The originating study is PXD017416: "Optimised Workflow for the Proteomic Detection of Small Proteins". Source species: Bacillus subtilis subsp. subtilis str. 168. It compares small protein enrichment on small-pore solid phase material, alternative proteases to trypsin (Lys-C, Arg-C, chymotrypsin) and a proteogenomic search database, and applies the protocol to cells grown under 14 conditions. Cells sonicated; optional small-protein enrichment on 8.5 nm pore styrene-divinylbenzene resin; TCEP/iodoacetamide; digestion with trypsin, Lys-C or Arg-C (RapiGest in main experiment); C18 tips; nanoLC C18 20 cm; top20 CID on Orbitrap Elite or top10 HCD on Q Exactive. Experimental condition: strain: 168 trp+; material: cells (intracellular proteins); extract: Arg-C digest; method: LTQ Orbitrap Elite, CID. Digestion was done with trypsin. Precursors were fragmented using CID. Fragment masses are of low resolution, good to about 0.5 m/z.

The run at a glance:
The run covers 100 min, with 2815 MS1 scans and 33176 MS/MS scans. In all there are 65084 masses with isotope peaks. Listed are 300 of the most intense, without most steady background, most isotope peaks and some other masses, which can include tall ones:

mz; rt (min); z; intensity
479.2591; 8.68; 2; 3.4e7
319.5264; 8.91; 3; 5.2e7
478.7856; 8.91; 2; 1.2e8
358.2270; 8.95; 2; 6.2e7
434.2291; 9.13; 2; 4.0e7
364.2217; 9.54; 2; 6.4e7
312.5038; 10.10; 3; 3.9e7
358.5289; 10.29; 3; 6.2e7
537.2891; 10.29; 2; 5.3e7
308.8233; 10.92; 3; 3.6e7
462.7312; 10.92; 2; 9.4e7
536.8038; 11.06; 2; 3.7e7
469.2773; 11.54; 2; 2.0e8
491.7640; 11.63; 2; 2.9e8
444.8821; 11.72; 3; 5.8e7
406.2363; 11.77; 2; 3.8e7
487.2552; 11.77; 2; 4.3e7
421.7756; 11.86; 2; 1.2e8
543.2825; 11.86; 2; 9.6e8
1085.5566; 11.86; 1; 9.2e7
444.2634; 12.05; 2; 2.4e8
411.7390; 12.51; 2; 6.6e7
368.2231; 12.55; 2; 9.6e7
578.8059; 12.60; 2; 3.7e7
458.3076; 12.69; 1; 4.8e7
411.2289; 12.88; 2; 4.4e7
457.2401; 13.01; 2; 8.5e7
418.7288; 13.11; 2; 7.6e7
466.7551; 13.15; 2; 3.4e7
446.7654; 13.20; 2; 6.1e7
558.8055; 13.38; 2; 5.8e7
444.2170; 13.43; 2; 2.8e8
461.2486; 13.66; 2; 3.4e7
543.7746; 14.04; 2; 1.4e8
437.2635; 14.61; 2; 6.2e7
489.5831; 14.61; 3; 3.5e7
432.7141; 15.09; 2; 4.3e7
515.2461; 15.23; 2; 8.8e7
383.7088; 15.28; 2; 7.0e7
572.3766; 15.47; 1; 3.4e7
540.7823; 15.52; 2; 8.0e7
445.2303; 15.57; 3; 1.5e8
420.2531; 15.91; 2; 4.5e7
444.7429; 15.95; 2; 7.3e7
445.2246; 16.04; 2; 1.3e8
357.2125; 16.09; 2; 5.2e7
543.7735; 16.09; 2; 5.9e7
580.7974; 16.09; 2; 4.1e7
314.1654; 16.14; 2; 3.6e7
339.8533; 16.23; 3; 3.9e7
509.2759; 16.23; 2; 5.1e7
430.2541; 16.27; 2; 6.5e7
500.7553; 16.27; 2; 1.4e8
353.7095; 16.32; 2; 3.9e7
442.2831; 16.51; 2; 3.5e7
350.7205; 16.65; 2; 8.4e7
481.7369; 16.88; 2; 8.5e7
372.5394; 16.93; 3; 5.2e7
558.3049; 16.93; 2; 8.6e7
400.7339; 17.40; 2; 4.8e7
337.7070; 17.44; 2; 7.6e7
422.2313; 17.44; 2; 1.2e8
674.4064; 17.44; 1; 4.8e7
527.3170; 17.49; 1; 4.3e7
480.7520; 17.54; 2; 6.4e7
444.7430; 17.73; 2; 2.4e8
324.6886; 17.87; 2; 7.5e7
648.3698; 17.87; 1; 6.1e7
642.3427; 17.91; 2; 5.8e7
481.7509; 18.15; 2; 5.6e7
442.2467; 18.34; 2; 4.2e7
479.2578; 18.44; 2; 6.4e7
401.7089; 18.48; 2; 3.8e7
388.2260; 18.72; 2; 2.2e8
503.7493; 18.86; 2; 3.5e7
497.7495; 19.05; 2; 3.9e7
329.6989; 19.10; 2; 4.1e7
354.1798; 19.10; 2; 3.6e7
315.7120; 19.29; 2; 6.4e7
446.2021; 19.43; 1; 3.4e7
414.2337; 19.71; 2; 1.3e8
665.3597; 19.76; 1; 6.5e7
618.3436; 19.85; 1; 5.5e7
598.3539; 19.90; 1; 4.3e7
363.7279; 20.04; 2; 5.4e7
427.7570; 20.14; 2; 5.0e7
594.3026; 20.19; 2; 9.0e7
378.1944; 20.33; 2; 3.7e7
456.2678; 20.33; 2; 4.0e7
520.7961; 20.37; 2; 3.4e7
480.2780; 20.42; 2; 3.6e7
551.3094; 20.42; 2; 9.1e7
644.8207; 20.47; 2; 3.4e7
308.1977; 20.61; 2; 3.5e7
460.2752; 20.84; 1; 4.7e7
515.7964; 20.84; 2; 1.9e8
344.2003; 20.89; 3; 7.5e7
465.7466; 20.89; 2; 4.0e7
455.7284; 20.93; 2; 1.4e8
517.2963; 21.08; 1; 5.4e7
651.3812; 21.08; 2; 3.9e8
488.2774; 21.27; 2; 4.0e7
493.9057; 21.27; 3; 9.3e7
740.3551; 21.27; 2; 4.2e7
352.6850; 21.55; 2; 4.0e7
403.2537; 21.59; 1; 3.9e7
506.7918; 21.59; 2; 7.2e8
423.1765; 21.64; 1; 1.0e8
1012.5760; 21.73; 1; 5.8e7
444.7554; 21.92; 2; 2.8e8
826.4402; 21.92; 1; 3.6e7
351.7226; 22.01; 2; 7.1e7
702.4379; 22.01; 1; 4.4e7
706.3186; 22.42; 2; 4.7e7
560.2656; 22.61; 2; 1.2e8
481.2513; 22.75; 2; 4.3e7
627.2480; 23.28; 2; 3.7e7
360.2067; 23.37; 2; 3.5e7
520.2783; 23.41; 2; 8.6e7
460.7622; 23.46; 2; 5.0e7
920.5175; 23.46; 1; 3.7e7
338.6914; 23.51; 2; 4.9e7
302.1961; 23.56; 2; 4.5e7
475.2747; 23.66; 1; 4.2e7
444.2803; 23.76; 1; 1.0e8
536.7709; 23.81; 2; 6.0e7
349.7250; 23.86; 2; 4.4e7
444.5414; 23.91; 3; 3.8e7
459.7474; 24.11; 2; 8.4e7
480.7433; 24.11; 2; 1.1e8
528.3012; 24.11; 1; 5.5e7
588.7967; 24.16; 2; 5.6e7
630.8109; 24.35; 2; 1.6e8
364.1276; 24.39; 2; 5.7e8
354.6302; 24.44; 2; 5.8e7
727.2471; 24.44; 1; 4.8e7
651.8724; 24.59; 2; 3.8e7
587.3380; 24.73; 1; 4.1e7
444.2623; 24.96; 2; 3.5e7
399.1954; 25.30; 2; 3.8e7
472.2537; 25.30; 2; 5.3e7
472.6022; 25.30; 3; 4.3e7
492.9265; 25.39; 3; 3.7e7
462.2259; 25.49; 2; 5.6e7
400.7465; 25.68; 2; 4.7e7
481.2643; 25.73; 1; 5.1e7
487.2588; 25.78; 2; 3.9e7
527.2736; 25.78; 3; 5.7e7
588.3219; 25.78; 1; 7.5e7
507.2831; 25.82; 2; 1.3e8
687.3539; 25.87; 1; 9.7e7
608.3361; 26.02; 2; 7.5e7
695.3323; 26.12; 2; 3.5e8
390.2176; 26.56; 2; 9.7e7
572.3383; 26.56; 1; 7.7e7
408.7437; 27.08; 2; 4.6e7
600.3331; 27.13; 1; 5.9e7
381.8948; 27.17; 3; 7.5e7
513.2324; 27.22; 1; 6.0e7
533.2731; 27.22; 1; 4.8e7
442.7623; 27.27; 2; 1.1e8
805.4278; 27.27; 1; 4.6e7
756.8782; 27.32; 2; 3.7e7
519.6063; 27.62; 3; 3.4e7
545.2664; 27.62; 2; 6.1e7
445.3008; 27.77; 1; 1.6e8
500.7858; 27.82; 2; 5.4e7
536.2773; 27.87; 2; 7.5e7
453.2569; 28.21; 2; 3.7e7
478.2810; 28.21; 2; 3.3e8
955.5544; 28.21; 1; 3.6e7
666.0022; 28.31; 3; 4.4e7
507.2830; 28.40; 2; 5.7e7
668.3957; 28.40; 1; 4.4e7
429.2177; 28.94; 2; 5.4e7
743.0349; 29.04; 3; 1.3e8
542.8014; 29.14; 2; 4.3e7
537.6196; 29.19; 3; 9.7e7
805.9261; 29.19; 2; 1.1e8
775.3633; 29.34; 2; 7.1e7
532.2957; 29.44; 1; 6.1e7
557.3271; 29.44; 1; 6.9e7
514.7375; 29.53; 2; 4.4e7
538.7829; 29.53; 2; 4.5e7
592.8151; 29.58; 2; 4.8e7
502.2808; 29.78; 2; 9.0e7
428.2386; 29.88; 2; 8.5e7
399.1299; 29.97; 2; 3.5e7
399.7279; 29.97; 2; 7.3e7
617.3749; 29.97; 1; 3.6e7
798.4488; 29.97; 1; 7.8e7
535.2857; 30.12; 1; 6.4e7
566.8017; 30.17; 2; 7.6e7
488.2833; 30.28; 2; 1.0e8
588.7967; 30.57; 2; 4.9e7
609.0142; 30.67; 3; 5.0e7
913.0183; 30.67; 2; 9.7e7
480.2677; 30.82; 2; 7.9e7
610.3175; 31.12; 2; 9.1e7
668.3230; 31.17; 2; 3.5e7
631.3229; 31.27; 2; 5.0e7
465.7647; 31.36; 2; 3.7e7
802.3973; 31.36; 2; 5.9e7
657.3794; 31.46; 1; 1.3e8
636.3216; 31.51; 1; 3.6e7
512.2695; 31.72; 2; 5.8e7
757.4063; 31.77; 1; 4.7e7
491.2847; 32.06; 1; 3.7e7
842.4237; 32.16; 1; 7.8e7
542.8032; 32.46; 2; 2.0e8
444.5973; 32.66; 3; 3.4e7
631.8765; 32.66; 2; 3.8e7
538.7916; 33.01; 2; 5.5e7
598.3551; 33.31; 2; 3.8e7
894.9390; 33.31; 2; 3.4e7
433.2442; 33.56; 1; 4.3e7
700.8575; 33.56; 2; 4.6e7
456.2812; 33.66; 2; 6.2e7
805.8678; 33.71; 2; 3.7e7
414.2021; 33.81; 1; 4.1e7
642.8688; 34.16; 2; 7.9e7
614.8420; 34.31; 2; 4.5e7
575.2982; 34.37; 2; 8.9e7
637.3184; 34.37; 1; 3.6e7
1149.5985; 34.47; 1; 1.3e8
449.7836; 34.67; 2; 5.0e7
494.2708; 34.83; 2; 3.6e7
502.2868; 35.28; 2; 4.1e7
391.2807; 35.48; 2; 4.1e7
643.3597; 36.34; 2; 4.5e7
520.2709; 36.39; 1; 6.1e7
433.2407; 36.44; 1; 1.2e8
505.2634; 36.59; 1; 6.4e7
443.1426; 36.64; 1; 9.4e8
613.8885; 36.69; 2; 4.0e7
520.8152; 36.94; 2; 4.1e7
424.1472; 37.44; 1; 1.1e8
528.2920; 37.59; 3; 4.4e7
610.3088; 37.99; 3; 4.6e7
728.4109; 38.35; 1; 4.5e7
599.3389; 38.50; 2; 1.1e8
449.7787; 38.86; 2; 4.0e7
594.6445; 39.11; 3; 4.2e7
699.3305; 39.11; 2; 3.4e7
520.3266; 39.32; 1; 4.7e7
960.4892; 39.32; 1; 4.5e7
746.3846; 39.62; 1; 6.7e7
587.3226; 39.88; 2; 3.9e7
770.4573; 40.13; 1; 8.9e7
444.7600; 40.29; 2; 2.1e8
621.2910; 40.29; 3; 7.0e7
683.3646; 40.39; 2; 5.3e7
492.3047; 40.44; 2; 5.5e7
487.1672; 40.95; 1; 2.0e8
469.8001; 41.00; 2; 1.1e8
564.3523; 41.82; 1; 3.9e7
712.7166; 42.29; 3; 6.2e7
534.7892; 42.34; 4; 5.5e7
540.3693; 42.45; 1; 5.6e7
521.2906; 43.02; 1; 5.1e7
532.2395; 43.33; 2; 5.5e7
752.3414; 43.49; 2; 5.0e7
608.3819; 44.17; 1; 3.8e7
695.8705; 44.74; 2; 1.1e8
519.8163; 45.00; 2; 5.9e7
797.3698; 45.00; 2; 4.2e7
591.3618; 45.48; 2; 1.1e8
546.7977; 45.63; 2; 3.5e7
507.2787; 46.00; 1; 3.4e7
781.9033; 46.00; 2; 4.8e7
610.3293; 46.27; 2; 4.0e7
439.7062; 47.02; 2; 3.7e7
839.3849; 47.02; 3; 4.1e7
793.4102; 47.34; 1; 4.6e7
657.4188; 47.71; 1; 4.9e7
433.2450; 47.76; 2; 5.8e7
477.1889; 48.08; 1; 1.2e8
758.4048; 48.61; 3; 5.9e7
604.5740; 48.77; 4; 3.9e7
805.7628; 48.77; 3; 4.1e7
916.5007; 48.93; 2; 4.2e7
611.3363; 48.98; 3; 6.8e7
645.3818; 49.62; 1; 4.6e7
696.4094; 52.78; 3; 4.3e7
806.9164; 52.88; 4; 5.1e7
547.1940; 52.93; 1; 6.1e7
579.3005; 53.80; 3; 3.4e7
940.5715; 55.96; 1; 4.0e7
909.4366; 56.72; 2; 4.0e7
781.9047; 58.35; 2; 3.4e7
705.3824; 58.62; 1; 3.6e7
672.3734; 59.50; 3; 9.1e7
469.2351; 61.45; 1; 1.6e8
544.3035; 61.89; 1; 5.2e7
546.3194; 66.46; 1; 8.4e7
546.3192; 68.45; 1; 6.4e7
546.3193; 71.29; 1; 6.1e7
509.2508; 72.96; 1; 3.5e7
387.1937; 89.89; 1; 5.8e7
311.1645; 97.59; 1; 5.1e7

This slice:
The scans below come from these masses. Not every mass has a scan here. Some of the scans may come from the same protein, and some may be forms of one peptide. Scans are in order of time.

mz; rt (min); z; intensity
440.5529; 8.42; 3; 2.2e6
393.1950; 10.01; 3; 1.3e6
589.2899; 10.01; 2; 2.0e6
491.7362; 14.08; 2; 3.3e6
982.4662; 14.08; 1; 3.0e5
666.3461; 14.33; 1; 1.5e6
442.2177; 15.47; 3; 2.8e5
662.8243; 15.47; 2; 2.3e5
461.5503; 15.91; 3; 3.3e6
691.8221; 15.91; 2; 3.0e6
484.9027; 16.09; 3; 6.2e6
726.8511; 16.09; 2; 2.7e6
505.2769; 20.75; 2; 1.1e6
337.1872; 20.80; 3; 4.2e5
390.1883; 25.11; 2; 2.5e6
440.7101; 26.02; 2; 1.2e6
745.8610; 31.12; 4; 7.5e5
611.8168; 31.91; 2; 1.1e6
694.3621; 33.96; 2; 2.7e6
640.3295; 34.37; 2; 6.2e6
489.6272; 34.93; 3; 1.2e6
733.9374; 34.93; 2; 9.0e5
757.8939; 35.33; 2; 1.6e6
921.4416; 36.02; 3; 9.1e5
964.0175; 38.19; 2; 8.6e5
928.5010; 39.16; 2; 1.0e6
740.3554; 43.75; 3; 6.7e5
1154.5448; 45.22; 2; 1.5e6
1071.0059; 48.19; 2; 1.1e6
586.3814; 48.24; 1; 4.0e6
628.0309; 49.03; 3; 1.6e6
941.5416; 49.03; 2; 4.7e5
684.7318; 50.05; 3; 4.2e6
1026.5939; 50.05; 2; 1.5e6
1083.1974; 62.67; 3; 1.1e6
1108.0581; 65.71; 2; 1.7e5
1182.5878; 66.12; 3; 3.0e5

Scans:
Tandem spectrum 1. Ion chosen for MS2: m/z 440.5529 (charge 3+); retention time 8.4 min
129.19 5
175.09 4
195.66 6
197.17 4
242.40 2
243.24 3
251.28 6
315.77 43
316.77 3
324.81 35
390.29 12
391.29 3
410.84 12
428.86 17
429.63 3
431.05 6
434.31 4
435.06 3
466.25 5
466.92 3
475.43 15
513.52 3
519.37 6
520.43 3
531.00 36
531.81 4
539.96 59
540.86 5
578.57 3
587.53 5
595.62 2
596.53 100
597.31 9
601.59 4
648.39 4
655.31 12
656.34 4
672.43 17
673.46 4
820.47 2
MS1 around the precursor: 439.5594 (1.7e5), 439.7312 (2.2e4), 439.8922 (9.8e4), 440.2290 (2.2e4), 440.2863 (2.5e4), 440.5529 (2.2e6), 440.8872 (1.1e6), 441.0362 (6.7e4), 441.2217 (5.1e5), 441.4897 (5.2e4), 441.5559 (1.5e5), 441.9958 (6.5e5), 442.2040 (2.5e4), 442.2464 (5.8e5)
Leading candidate: KIEEGDEESKR
How sure: 99%
From: RNA polymerase sigma factor SigA (sigA, P06224)
Peak assignments: 175.09 y1 | 390.29 y3 | 519.37 y4 | 648.39 y5 | 324.81 y5^2 | 820.47 y7 | 410.84 y7^2 | 475.43 y8^2 | 539.96 y9^2 | 596.53 y10^2 | 242.40 b2 | 672.43 b6 | 315.77 y5-H2O^2 | 531.00 y9-H2O^2 | 655.31 b6-NH3 | 391.29 y3 iso1 | 656.34 b6-NH3 iso1 | 673.46 b6 iso1

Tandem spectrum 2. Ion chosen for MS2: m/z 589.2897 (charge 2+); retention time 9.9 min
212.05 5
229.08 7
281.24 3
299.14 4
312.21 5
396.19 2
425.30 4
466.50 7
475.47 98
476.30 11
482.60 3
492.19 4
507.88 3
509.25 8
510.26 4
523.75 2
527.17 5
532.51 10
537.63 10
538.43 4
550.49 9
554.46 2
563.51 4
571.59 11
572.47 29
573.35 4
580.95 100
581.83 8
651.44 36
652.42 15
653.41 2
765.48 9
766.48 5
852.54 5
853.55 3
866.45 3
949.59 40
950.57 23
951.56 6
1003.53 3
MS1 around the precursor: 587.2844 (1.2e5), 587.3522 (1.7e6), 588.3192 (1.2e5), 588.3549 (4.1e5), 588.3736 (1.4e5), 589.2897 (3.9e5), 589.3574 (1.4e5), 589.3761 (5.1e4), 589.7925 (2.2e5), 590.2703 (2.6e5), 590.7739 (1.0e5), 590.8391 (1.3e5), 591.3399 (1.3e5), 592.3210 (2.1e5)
Leading candidate: NNPSNPEIHR
How sure: 99%
From: Cysteine synthase (cysK, P37887)
Peak assignments: 312.21 y2 | 425.30 y3 | 554.46 y4 | 651.44 y5 | 765.48 y6 | 852.54 y7 | 949.59 y8 | 475.47 y8^2 | 532.51 y9^2 | 229.08 b2 | 527.17 b5 | 866.45 b8 | 1003.53 b9 | 212.05 b2-NH3 | 396.19 b4-NH3 | 509.25 b5-H2O | 652.42 y5 iso1 | 766.48 y6 iso1 | 853.55 y7 iso1 | 950.57 y8 iso1

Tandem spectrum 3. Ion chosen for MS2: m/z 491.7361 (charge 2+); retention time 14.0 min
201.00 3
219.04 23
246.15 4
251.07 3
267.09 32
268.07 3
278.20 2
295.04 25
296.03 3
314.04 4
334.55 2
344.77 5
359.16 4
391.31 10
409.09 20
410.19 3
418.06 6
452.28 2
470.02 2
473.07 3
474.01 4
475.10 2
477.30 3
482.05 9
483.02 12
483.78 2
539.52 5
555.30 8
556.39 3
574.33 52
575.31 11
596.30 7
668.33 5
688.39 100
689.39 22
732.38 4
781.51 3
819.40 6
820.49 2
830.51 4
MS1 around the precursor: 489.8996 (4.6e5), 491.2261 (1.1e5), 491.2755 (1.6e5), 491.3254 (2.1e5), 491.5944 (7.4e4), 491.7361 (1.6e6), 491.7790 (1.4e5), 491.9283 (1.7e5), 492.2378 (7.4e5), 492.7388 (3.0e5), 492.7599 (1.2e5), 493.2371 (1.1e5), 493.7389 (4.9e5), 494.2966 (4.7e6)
Leading candidate: YMNPGSSVK
How sure: 99%
From: Cysteine synthase (cysK, P37887)
Peak assignments: 246.15 y2 | 477.30 y5 | 574.33 y6 | 688.39 y7 | 344.77 y7^2 | 295.04 b2 | 409.09 b3 | 267.09 a2 | 483.02 precursor-H2O^2 | 575.31 y6 iso1 | 689.39 y7 iso1

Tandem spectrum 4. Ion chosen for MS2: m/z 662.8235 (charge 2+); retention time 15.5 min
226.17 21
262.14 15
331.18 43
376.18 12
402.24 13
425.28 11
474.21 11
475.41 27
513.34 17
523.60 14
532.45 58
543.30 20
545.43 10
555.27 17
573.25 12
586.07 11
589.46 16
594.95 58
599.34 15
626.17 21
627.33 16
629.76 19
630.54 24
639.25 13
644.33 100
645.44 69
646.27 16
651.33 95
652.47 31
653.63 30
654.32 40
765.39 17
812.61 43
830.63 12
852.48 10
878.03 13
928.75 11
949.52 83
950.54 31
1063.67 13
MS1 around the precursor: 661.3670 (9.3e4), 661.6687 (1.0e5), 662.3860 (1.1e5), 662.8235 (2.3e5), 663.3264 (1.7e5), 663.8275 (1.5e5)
Against scan 2, this peptide measures about 147.07 Da heavier. Recurring here: that scan's y3, y5, y6, y7, y8, y8^2 and y9^2. Shifted by that mass: that scan's b2 to 376.18 (b3 here).
Leading candidate: FNNPSNPEIHR
How sure: 99%
From: Cysteine synthase (cysK, P37887)
Peak assignments: 425.28 y3 | 651.33 y5 | 765.39 y6 | 852.48 y7 | 949.52 y8 | 475.41 y8^2 | 1063.67 y9 | 532.45 y9^2 | 589.46 y10^2 | 262.14 b2 | 376.18 b3 | 543.30 b5-NH3 | 652.47 y5 iso1 | 950.54 y8 iso1

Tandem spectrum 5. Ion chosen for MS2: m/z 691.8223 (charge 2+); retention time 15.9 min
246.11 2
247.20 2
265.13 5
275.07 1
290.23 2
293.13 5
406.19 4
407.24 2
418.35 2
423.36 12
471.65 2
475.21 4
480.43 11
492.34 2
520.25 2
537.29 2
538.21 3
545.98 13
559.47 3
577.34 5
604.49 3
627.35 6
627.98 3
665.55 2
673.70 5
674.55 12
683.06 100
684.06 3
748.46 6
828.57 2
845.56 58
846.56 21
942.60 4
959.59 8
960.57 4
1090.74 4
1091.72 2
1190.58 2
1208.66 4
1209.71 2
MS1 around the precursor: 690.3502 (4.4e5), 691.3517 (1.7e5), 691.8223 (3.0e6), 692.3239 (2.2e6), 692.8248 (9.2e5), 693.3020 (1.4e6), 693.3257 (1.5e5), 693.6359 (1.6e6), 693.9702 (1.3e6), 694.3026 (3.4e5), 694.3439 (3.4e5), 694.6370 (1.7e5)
Leading candidate: EYMNPGSSVKDR
How sure: 99%
From: Cysteine synthase (cysK, P37887)
Peak assignments: 290.23 y2 | 418.35 y3 | 604.49 y5 | 748.46 y7 | 845.56 y8 | 423.36 y8^2 | 959.59 y9 | 480.43 y9^2 | 1090.74 y10 | 545.98 y10^2 | 627.35 y11^2 | 293.13 b2 | 538.21 b4 | 1208.66 b11 | 828.57 y8-NH3 | 942.60 y9-NH3 | 406.19 b3-H2O | 520.25 b4-H2O | 1190.58 b11-H2O | 265.13 a2 | 674.55 y6-NH3 or b6-H2O | 683.06 precursor-H2O^2 | 846.56 y8 iso1 | 960.57 y9 iso1 | 1091.72 y10 iso1 | 1209.71 b11 iso1

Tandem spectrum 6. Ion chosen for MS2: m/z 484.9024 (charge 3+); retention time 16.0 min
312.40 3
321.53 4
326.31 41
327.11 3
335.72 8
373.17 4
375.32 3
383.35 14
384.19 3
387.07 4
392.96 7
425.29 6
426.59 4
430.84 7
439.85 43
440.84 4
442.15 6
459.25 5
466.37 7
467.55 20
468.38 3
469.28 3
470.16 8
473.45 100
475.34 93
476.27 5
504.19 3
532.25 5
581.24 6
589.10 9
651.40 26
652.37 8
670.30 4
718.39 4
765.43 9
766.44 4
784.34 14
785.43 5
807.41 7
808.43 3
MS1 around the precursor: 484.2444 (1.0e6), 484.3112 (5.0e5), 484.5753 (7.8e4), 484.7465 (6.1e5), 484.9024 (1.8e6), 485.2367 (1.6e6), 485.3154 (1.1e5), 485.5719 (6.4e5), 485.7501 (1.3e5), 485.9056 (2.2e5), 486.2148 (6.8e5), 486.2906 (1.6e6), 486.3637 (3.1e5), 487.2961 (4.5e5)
Relative to scan 4, this peptide measures about 128.05 Da heavier. Recurring here: that scan's y3, y5, y6, y8^2, y9^2 and y10^2. Moved by the same mass: scan 4's b3 to 504.19 (b4 here).
Leading candidate: QFNNPSNPEIHR
How sure: 99%
From: Cysteine synthase (cysK, P37887)
Peak assignments: 425.29 y3 | 651.40 y5 | 326.31 y5^2 | 765.43 y6 | 383.35 y6^2 | 475.34 y8^2 | 532.25 y9^2 | 589.10 y10^2 | 504.19 b4 | 373.17 b3-NH3 | 784.34 b7-H2O | 652.37 y5 iso1 | 766.44 y6 iso1 | 785.43 b7-H2O iso1

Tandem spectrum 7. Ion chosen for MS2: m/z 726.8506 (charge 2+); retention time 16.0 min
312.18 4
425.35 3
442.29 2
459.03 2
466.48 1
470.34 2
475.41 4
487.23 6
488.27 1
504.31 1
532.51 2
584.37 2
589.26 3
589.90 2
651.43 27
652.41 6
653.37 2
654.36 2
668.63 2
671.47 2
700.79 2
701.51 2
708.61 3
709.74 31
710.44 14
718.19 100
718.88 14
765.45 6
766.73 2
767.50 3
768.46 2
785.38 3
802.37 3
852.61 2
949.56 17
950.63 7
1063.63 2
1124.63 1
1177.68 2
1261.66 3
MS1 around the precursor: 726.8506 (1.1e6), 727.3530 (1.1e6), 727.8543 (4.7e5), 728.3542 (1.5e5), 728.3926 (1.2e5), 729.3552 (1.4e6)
Same neutral mass as scan 6, in a different charge state and at about the same time. The peaks in common include scan 6's b4, y3, y5, y6, y8^2, y9^2 and y10^2.
Leading candidate: QFNNPSNPEIHR
How sure: 99%
From: Cysteine synthase (cysK, P37887)
Peak assignments: 312.18 y2 | 425.35 y3 | 651.43 y5 | 765.45 y6 | 852.61 y7 | 949.56 y8 | 475.41 y8^2 | 1063.63 y9 | 532.51 y9^2 | 1177.68 y10 | 589.26 y10^2 | 504.31 b4 | 802.37 b7 | 487.23 b4-NH3 | 584.37 b5-NH3 | 785.38 b7-NH3 | 1261.66 b11-NH3 | 718.19 precursor-H2O^2 | 488.27 b4-NH3 iso1 | 652.41 y5 iso1 | 950.63 y8 iso1

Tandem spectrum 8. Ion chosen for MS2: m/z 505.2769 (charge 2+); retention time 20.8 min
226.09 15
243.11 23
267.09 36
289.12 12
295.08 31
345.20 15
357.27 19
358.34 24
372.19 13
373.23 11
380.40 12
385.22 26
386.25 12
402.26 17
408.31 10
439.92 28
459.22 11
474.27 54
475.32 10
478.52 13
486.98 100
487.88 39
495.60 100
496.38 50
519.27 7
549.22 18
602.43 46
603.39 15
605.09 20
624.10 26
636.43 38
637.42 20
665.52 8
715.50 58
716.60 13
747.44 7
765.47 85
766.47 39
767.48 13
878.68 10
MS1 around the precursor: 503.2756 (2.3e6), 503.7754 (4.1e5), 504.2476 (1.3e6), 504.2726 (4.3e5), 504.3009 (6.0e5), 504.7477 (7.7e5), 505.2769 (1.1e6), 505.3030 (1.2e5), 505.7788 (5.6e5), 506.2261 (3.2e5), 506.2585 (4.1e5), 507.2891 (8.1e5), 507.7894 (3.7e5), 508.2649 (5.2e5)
Leading candidate: MYLKEIGR
How sure: 85%
From: RNA polymerase sigma factor SigA (sigA, P06224)
Peak assignments: 345.20 y3 | 474.27 y4 | 602.43 y5 | 715.50 y6 | 358.34 y6^2 | 439.92 y7^2 | 295.08 b2 | 408.31 b3 | 665.52 b5 | 519.27 b4-NH3 | 267.09 a2 | 475.32 y4 iso1 | 603.39 y5 iso1 | 716.60 y6 iso1

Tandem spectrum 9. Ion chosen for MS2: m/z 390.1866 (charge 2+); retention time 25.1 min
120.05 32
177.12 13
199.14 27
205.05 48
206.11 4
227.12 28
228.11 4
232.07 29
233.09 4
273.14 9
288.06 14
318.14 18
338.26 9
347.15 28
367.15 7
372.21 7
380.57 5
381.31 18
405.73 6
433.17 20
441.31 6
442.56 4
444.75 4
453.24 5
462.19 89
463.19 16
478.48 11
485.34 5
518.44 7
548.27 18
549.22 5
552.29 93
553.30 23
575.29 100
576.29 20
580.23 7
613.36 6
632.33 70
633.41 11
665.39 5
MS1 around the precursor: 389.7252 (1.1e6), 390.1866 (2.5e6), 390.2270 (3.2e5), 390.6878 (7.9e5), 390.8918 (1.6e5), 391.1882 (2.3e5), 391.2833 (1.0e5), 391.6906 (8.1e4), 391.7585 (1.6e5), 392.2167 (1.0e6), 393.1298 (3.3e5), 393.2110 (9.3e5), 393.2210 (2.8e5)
Leading candidate: FGLDDGR
How sure: 99%
From: RNA polymerase sigma factor SigA (sigA, P06224)
Peak assignments: 232.07 y2 | 347.15 y3 | 462.19 y4 | 575.29 y5 | 288.06 y5^2 | 632.33 y6 | 205.05 b2 | 318.14 b3 | 433.17 b4 | 548.27 b5 | 177.12 a2 | 381.31 precursor-H2O^2 | 463.19 y4 iso1 | 549.22 b5 iso1 | 576.29 y5 iso1 | 633.41 y6 iso1

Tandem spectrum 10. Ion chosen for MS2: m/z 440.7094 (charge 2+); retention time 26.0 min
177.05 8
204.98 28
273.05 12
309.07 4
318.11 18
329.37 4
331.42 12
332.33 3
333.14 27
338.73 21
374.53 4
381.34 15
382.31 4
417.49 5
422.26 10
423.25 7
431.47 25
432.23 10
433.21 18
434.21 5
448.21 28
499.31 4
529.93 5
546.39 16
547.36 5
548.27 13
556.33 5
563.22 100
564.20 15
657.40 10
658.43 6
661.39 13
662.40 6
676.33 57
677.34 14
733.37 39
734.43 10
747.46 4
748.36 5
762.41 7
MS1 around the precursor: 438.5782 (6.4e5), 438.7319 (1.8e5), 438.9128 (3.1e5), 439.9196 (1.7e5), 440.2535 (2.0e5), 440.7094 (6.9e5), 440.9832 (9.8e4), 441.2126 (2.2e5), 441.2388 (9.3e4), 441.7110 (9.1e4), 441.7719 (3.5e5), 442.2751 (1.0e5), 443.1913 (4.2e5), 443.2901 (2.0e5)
Compared with scan 9, this peptide measures about 101.05 Da heavier. The peaks in common include scan 9's b2, b3, b4 and b5. Moved by the same mass, divided by the ion's charge: scan 9's y2 to 333.14 (y3 here), y3 to 448.21 (y4 here), y4 to 563.22 (y5 here), y5 to 676.33 (y6 here), y5^2 to 338.73 (y6^2 here).
Leading candidate: FGLDDGRT
How sure: 99%
From: RNA polymerase sigma factor SigA (sigA, P06224)
Peak assignments: 333.14 y3 | 448.21 y4 | 563.22 y5 | 676.33 y6 | 338.73 y6^2 | 733.37 y7 | 204.98 b2 | 318.11 b3 | 433.21 b4 | 548.27 b5 | 381.34 b7^2 | 177.05 a2 | 434.21 b4 iso1 | 564.20 y5 iso1 | 677.34 y6 iso1 | 734.43 y7 iso1

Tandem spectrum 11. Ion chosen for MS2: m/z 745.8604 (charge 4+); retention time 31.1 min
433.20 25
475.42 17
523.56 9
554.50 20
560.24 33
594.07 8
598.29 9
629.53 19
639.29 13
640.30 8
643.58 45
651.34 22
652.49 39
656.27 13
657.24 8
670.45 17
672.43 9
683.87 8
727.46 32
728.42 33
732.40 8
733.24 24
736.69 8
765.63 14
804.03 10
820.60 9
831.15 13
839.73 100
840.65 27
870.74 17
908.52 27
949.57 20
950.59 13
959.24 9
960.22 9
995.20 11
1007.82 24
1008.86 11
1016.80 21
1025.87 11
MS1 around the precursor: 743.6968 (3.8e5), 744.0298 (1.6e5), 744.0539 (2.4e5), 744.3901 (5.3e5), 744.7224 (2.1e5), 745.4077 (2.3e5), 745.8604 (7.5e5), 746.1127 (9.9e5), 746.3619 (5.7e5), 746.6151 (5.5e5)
Against scan 7, this peptide measures about 1527.73 Da heavier. The peaks in common include that scan's y5, y6, y8 and y8^2.
Leading candidate: EELAEKHGYFVPQQFNNPSNPEIHR
How sure: 90%
From: Cysteine synthase (cysK, P37887)
Peak assignments: 554.50 y4 | 651.34 y5 | 765.63 y6 | 949.57 y8 | 475.42 y8^2 | 839.73 y14^2 | 560.24 y14^3 | 870.74 y22^3 | 908.52 y23^3 | 652.49 b11^2 | 1016.80 b17^2 | 1007.82 b17-H2O^2 | 804.03 y20^3 or b21-H2O^3 | 950.59 y8 iso1

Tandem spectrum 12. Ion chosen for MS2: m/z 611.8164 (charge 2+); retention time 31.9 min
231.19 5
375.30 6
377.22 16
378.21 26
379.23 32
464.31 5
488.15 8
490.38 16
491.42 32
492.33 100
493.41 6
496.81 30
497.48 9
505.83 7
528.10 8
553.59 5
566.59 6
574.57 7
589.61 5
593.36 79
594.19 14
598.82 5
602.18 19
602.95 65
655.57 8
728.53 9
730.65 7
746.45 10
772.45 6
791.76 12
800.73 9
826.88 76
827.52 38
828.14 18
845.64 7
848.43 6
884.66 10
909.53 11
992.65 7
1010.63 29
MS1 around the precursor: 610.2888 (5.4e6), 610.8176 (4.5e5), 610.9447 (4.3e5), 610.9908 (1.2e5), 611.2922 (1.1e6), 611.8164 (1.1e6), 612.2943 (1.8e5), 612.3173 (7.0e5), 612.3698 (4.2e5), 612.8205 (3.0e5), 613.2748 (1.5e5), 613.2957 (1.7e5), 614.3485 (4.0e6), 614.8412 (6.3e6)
Leading candidate: VLTYEEIAER
How sure: 99%
From: RNA polymerase sigma factor SigA (sigA, P06224)
Peak assignments: 375.30 y3 | 488.15 y4 | 746.45 y6 | 909.53 y7 | 1010.63 y8 | 505.83 y8^2 | 848.43 b7 | 728.53 y6-H2O | 992.65 y8-H2O | 602.95 precursor-H2O^2

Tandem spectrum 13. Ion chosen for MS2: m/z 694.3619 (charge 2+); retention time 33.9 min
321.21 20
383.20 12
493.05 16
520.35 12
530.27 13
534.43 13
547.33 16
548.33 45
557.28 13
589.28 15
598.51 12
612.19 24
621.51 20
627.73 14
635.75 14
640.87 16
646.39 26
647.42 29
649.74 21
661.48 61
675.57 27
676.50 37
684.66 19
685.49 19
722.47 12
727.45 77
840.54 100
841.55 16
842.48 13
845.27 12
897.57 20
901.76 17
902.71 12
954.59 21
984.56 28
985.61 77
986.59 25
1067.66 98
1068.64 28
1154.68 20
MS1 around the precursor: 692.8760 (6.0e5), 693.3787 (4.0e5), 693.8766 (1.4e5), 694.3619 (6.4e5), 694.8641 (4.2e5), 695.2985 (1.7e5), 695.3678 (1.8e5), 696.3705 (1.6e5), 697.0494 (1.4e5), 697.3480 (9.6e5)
Leading candidate: AAREEGILGGISSGA
How sure: 99%
From: Cysteine synthase (cysK, P37887)
Peak assignments: 321.21 y4 | 548.33 y7 | 661.48 y8 | 557.28 b5 | 727.45 b7 | 840.54 b8 | 897.57 b9 | 954.59 b10 | 1067.66 b11 | 534.43 b11^2 | 1154.68 b12 | 621.51 b13^2 | 685.49 precursor-H2O^2 | 841.55 b8 iso1 | 1068.64 b11 iso1

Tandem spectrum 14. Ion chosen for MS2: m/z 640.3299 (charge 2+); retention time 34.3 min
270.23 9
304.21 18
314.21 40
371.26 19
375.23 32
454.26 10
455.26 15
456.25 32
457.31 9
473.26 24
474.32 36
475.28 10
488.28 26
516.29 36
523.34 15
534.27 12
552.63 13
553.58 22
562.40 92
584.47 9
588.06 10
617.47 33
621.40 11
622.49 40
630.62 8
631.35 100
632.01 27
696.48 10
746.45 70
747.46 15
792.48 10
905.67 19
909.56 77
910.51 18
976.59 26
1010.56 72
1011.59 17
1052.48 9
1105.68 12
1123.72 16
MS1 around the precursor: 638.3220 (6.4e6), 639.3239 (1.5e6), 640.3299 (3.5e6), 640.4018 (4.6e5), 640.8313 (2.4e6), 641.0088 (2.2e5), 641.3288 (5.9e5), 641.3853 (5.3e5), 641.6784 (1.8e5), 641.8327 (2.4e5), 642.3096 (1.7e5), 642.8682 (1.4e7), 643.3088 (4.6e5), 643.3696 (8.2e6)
Relative to scan 12, the neutral mass is about 57.03 Da heavier. Shared peaks include scan 12's y3, y4, y6, y7 and y8. Moved by the same mass: that scan's b7 to 905.67 (b8 here).
Leading candidate: GVLTYEEIAER
How sure: 99%
From: RNA polymerase sigma factor SigA (sigA, P06224)
Peak assignments: 304.21 y2 | 375.23 y3 | 488.28 y4 | 617.47 y5 | 746.45 y6 | 909.56 y7 | 455.26 y7^2 | 1010.56 y8 | 1123.72 y9 | 562.40 y9^2 | 270.23 b3 | 371.26 b4 | 534.27 b5 | 792.48 b7 | 905.67 b8 | 976.59 b9 | 516.29 b5-H2O | 1105.68 b10 or y9-H2O | 631.35 precursor-H2O^2 | 747.46 y6 iso1 | 910.51 y7 iso1 | 1011.59 y8 iso1

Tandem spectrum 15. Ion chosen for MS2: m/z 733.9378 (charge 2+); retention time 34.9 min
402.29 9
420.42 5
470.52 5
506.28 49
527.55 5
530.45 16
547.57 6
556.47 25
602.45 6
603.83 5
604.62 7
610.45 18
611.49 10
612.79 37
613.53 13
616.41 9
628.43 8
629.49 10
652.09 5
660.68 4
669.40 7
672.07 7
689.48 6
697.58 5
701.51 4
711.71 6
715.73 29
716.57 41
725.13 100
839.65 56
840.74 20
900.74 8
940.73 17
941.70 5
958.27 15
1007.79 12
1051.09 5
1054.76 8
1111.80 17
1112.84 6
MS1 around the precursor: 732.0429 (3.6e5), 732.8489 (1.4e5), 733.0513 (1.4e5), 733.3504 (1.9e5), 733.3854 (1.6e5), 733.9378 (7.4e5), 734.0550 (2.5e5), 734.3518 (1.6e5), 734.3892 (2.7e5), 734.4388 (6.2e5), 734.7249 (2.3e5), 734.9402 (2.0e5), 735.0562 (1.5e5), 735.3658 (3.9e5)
Leading candidate: ELIGNTPIVKLNR
How sure: 99%
From: Cysteine synthase (cysK, P37887)
Peak assignments: 402.29 y3 | 530.45 y4 | 629.49 y5 | 839.65 y7 | 420.42 y7^2 | 940.73 y8 | 1054.76 y9 | 1111.80 y10 | 556.47 y10^2 | 612.79 y11^2 | 628.43 b6 | 610.45 b6-H2O | 697.58 a7 | 725.13 precursor-H2O^2 | 840.74 y7 iso1 | 941.70 y8 iso1 | 1112.84 y10 iso1

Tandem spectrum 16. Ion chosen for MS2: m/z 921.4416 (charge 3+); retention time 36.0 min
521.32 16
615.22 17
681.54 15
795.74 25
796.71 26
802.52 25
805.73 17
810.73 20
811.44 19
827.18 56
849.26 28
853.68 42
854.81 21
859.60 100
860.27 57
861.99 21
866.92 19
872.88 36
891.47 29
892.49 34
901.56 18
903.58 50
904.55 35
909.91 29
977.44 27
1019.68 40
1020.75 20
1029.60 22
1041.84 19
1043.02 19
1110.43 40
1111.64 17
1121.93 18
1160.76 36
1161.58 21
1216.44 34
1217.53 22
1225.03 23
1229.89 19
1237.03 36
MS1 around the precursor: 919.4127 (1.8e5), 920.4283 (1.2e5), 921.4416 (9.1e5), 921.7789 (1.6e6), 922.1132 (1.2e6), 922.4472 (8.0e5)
Leading candidate: ADKQTHETELTFDQVKEQLTESGK
How sure: 90%
From: RNA polymerase sigma factor SigA (sigA, P06224)
Peak assignments: 521.32 y5 | 891.47 y8 | 1019.68 y9 | 681.54 y12^2 | 805.73 y14^2 | 861.99 y15^2 | 977.44 y17^2 | 1041.84 y18^2 | 1110.43 y19^2 | 1160.76 y20^2 | 1225.03 y21^2 | 859.60 y22^3 | 1121.93 b19^2 | 1237.03 b21^2 | 872.88 b15^2 or b23^3 | 1020.75 y9 iso1

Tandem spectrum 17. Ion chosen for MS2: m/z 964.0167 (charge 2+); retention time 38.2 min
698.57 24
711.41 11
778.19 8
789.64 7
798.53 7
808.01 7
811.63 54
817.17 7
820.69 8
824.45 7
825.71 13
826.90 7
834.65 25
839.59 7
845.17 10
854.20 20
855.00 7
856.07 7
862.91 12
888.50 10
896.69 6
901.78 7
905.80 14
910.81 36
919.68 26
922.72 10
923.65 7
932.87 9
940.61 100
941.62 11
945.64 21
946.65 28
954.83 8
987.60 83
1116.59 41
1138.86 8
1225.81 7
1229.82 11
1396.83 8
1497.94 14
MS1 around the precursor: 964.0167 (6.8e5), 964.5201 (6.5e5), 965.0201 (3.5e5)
Leading candidate: LKAGNTIIEPTSGNTGIGLA
How sure: 90%
From: Cysteine synthase (cysK, P37887)
Peak assignments: 789.64 y9 | 987.60 y11 | 1116.59 y12 | 1229.82 y13 | 698.57 b7 | 811.63 b8 | 940.61 b9 | 1138.86 b11 | 1225.81 b12 | 1396.83 b14 | 1497.94 b15 | 778.19 b16^2 | 919.68 b19^2 | 922.72 b9-H2O | 910.81 b19-H2O^2 | 941.62 b9 iso1

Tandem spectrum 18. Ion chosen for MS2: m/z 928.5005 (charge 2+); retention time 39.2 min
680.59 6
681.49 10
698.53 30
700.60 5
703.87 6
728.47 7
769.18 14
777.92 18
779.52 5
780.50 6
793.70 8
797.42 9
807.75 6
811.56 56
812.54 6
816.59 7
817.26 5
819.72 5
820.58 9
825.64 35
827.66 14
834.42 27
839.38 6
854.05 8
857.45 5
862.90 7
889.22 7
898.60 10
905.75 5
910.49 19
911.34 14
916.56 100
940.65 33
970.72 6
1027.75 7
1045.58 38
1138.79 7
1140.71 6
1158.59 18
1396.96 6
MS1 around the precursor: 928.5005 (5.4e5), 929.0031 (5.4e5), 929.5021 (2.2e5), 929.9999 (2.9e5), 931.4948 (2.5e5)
Relative to scan 17, the neutral mass is about 71.03 Da lighter. Shared peaks include that scan's b7, b8, b9, b11, b14 and b16^2. Moved by the same mass: scan 17's y11 to 916.56 (y10 here), y12 to 1045.58 (y11 here), y13 to 1158.59 (y12 here).
Leading candidate: LKAGNTIIEPTSGNTGIGL
How sure: 99%
From: Cysteine synthase (cysK, P37887)
Peak assignments: 916.56 y10 | 1045.58 y11 | 1158.59 y12 | 698.53 b7 | 811.56 b8 | 940.65 b9 | 1138.79 b11 | 1396.96 b14 | 777.92 b16^2 | 898.60 y10-H2O | 1140.71 y12-H2O | 680.59 b7-H2O | 681.49 b7-NH3 | 793.70 b8-H2O | 812.54 b8 iso1

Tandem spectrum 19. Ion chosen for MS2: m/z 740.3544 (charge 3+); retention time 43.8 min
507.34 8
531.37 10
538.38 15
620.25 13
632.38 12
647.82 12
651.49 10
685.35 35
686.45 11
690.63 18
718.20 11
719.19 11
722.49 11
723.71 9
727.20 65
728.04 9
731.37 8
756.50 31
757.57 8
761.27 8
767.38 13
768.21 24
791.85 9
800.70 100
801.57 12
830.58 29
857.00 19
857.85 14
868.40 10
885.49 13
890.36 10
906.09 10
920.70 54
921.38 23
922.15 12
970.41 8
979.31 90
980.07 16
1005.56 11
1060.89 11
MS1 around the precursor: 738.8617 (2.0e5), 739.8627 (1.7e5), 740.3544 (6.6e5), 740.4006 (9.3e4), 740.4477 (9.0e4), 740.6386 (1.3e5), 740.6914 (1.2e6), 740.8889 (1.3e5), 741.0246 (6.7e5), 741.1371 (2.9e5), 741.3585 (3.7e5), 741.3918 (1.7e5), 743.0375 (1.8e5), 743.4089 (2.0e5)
Leading candidate: VYDEIFPVKNEEAFEYAR
How sure: 99%
From: Cysteine synthase (cysK, P37887)
Peak assignments: 538.38 y4 | 685.35 y5 | 756.50 y6 | 885.49 y7 | 727.20 y12^2 | 800.70 y13^2 | 857.00 y14^2 | 921.38 y15^2 | 979.31 y16^2 | 1060.89 y17^2 | 507.34 b4 | 620.25 b5 | 767.38 b6 | 768.21 b13^2 | 906.09 b15^2 | 868.40 y7-NH3 | 686.45 y5 iso1 | 757.57 y6 iso1

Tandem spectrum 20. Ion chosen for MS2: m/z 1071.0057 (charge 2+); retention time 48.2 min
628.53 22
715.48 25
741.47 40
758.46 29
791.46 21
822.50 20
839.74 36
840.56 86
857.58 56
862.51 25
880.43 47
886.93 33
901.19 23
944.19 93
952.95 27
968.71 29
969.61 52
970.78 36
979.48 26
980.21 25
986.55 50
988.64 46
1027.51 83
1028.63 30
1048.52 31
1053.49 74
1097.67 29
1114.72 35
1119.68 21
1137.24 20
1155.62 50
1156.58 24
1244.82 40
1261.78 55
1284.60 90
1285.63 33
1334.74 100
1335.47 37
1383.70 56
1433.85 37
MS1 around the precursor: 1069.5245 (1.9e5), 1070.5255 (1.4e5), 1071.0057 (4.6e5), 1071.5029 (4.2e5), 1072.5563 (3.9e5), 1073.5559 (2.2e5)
Leading candidate: QTTGKEIVEQFGDDQLDAF
How sure: 90%
From: Cysteine synthase (cysK, P37887)
Peak assignments: 880.43 y8 | 1027.51 y9 | 1155.62 y10 | 1284.60 y11 | 1383.70 y12 | 758.46 b7 | 857.58 b8 | 986.55 b9 | 1114.72 b10 | 1261.78 b11 | 1433.85 b13 | 952.95 b17^2 | 988.64 b18^2 | 862.51 y8-H2O | 628.53 b6-NH3 | 741.47 b7-NH3 | 840.56 b8-NH3 | 968.71 b9-H2O | 1097.67 b10-NH3 | 1028.63 y9 iso1 | 1156.58 y10 iso1 | 1285.63 y11 iso1

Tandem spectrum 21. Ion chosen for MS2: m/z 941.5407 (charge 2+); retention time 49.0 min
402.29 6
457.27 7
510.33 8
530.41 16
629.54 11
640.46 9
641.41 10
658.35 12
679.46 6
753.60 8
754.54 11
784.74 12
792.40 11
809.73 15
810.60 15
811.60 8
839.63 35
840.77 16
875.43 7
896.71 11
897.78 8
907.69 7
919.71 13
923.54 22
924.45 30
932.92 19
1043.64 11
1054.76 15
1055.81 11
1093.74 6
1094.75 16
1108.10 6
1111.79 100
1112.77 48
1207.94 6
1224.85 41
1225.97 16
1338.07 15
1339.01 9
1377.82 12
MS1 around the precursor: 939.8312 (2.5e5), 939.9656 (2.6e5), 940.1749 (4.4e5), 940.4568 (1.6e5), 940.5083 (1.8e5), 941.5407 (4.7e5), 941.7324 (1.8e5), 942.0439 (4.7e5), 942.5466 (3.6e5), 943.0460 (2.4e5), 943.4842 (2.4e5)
Compared with scan 15, the neutral mass is about 415.21 Da heavier. Shared peaks include scan 15's y3, y4, y5, y7, y9 and y10. Moved by the same mass: that scan's b6 to 1043.64 (b10 here).
Leading candidate: NSITELIGNTPIVKLNR
How sure: 99%
From: Cysteine synthase (cysK, P37887)
Peak assignments: 402.29 y3 | 530.41 y4 | 629.54 y5 | 839.63 y7 | 1054.76 y9 | 1111.79 y10 | 1224.85 y11 | 1338.07 y12 | 784.74 y14^2 | 658.35 b6 | 1043.64 b10 | 1093.74 y10-H2O | 1094.75 y10-NH3 | 1207.94 y11-NH3 | 640.46 b6-H2O | 641.41 b6-NH3 | 753.60 b7-H2O | 754.54 b7-NH3 | 932.92 precursor-H2O^2 | 840.77 y7 iso1 | 1055.81 y9 iso1 | 1112.77 y10 iso1 | 1225.97 y11 iso1 | 1339.01 y12 iso1

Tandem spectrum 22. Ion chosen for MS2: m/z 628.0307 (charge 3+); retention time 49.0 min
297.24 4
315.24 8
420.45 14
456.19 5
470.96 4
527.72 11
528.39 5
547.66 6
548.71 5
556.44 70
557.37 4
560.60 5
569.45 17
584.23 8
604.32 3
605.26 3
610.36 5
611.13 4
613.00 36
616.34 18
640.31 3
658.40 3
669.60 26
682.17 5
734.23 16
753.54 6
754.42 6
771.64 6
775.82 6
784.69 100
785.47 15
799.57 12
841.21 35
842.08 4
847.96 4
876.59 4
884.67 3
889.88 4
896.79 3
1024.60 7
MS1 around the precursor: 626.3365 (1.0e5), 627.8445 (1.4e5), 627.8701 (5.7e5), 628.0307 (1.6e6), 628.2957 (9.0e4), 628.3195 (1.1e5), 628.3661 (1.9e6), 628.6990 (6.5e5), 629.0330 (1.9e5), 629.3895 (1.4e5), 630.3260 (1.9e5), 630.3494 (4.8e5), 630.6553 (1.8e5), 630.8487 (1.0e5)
Relative to scan 15, this peptide measures about 415.21 Da heavier. Recurring here: that scan's y7^2, y10^2 and y11^2.
Leading candidate: NSITELIGNTPIVKLNR
How sure: 99%
From: Cysteine synthase (cysK, P37887)
Peak assignments: 420.45 y7^2 | 470.96 y8^2 | 527.72 y9^2 | 556.44 y10^2 | 613.00 y11^2 | 669.60 y12^2 | 734.23 y13^2 | 784.69 y14^2 | 841.21 y15^2 | 884.67 y16^2 | 658.40 b6 | 584.23 y16-H2O^3 | 297.24 b3-H2O | 640.31 b6-H2O

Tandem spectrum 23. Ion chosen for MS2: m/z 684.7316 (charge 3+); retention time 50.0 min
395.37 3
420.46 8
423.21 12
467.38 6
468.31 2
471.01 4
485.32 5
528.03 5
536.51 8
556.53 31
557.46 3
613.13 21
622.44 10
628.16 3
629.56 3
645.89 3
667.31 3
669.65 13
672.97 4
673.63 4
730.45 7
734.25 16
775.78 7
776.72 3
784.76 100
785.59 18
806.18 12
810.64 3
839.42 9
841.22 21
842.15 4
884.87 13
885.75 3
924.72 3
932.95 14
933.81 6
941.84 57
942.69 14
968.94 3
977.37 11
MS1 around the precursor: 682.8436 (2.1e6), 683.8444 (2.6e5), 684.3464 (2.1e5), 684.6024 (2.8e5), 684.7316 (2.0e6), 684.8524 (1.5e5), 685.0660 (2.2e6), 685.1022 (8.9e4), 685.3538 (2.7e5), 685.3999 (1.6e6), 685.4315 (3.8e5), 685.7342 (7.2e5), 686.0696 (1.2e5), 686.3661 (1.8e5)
Compared with scan 22, this peptide measures about 170.10 Da heavier. Recurring here: that scan's y9^2, y10^2, y11^2, y12^2, y13^2, y14^2, y15^2 and y16^2.
Leading candidate: VANSITELIGNTPIVKLNR
How sure: 99%
From: Cysteine synthase (cysK, P37887)
Peak assignments: 629.56 y5 | 839.42 y7 | 420.46 y7^2 | 528.03 y9^2 | 556.53 y10^2 | 613.13 y11^2 | 669.65 y12^2 | 734.25 y13^2 | 784.76 y14^2 | 841.22 y15^2 | 884.87 y16^2 | 941.84 y17^2 | 977.37 y18^2 | 485.32 b5 | 467.38 b5-H2O

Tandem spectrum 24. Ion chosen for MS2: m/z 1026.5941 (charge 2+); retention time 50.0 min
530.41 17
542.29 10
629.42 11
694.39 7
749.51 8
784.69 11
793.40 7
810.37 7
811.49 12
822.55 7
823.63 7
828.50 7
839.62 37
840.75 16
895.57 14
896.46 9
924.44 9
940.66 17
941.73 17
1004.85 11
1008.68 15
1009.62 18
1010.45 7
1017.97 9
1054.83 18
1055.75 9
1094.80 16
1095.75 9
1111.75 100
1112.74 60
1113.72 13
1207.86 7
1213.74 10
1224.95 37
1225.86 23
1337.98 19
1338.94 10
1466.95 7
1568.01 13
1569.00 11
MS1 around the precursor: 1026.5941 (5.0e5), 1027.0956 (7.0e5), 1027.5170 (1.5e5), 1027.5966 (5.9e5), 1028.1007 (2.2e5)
The same neutral mass as scan 23, in a different charge state and at about the same time. Recurring here: scan 23's y5, y7 and y14^2.
Leading candidate: VANSITELIGNTPIVKLNR
How sure: 99%
From: Cysteine synthase (cysK, P37887)
Peak assignments: 530.41 y4 | 629.42 y5 | 839.62 y7 | 940.66 y8 | 1054.83 y9 | 1111.75 y10 | 1224.95 y11 | 1337.98 y12 | 1466.95 y13 | 1568.01 y14 | 784.69 y14^2 | 828.50 b8 | 1213.74 b12 | 822.55 y7-NH3 | 1207.86 y11-NH3 | 811.49 b8-NH3 | 1094.80 y10-NH3 or b11-H2O | 1017.97 precursor-H2O^2 | 840.75 y7 iso1 | 1055.75 y9 iso1 | 1225.86 y11 iso1 | 1338.94 y12 iso1 | 1569.00 y14 iso1

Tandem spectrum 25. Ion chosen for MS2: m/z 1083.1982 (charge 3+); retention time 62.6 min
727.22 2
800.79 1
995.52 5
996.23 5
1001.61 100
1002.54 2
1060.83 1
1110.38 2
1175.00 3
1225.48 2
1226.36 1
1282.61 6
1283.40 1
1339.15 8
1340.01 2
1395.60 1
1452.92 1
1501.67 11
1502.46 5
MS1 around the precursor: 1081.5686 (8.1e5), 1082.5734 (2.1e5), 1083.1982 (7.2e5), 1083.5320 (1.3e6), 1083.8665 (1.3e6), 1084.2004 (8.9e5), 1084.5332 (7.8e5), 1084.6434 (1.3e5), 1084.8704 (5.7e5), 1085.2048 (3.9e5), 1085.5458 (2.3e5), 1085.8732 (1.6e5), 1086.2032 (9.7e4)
Leading candidate: FVPDILNTEVYDEIFPVKNEEAFEYAR
How sure: 90%
From: Cysteine synthase (cysK, P37887)
Peak assignments: 1175.00 y19^2 | 1225.48 y20^2 | 1001.61 y25^3 or a9 | 1501.67 b25^2 or y25^2

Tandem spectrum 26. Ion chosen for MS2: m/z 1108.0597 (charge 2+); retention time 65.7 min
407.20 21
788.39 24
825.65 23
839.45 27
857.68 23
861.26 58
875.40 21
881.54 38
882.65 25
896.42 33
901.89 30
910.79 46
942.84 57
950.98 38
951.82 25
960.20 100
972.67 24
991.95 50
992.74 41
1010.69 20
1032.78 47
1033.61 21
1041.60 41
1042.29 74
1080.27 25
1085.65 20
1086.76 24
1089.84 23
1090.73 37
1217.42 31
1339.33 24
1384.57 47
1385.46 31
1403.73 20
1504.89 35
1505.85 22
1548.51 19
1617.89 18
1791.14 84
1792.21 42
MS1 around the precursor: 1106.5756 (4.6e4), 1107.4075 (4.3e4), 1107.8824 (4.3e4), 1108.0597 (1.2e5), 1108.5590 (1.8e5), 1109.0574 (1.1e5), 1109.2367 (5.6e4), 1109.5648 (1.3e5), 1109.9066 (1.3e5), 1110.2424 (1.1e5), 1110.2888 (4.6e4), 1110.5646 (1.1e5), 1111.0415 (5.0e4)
Leading candidate: none found

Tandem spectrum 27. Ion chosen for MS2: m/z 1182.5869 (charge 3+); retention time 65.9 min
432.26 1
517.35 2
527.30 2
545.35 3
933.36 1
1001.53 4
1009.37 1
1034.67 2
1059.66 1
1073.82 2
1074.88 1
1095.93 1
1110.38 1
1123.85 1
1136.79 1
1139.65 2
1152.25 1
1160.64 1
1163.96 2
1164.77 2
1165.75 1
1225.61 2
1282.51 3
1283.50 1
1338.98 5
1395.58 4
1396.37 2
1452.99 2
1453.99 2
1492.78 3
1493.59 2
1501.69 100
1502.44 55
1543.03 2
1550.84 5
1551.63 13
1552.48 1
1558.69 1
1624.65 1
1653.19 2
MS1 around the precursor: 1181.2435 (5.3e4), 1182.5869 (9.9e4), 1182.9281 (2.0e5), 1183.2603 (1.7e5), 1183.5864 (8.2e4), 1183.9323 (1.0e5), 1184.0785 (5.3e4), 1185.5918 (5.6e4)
Leading candidate: IGAGFVPDILNTEVYDEIFPVKNEEAFEYAR
How sure: 90%
From: Cysteine synthase (cysK, P37887)
Peak assignments: 1282.51 y21^2 | 1338.98 y22^2 | 1452.99 y24^2 | 1501.69 y25^2 | 1001.53 y25^3 | 1550.84 y26^2 | 545.35 b6 | 517.35 a6

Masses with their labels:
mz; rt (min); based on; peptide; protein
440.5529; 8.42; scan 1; KIEEGDEESKR; sigA
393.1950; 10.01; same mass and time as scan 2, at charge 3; NNPSNPEIHR; cysK
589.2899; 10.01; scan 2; NNPSNPEIHR; cysK
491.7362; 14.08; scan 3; YMNPGSSVK; cysK
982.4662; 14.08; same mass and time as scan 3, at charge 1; YMNPGSSVK; cysK
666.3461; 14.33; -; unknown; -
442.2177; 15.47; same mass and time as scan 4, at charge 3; FNNPSNPEIHR; cysK
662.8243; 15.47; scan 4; FNNPSNPEIHR; cysK
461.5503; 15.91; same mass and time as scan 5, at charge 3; EYMNPGSSVKDR; cysK
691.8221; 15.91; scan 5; EYMNPGSSVKDR; cysK
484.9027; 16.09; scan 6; QFNNPSNPEIHR; cysK
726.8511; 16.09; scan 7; QFNNPSNPEIHR; cysK
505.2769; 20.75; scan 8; MYLKEIGR; sigA
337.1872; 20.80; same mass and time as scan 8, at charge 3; MYLKEIGR; sigA
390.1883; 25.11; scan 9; FGLDDGR; sigA
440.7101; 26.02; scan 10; FGLDDGRT; sigA
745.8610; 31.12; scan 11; EELAEKHGYFVPQQFNNPSNPEIHR; cysK
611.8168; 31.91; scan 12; VLTYEEIAER; sigA
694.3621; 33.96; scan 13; AAREEGILGGISSGA; cysK
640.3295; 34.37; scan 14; GVLTYEEIAER; sigA
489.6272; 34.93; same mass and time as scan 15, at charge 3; ELIGNTPIVKLNR; cysK
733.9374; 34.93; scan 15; ELIGNTPIVKLNR; cysK
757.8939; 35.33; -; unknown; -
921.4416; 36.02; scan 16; ADKQTHETELTFDQVKEQLTESGK; sigA
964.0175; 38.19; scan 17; LKAGNTIIEPTSGNTGIGLA; cysK
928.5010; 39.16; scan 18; LKAGNTIIEPTSGNTGIGL; cysK
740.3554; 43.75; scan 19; VYDEIFPVKNEEAFEYAR; cysK
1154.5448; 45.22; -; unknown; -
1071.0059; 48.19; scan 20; QTTGKEIVEQFGDDQLDAF; cysK
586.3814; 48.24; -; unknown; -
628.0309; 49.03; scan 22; NSITELIGNTPIVKLNR; cysK
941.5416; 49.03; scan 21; NSITELIGNTPIVKLNR; cysK
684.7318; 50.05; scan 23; VANSITELIGNTPIVKLNR; cysK
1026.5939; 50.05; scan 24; VANSITELIGNTPIVKLNR; cysK
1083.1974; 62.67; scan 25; FVPDILNTEVYDEIFPVKNEEAFEYAR; cysK
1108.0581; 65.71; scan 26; unknown; -
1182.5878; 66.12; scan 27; IGAGFVPDILNTEVYDEIFPVKNEEAFEYAR; cysK

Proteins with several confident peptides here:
- Scans 1, 8, 9, 10, 12, 14 and 16: 7 peptides of RNA polymerase sigma factor SigA (sigA, P06224). These scans cover residues 2-25, 28-38, 104-111, 126-136 and 322-329 of its 371 residues.
- Scans 2, 3, 4, 5, 6, 7, 11, 13, 15, 17, 18, 19, 20, 21, 22, 23, 24, 25 and 27: 16 peptides of Cysteine synthase (cysK, P37887). These scans cover residues 4-22, 36-47, 62-81, 131-174, 224-254 and 256-270 of its 308 residues.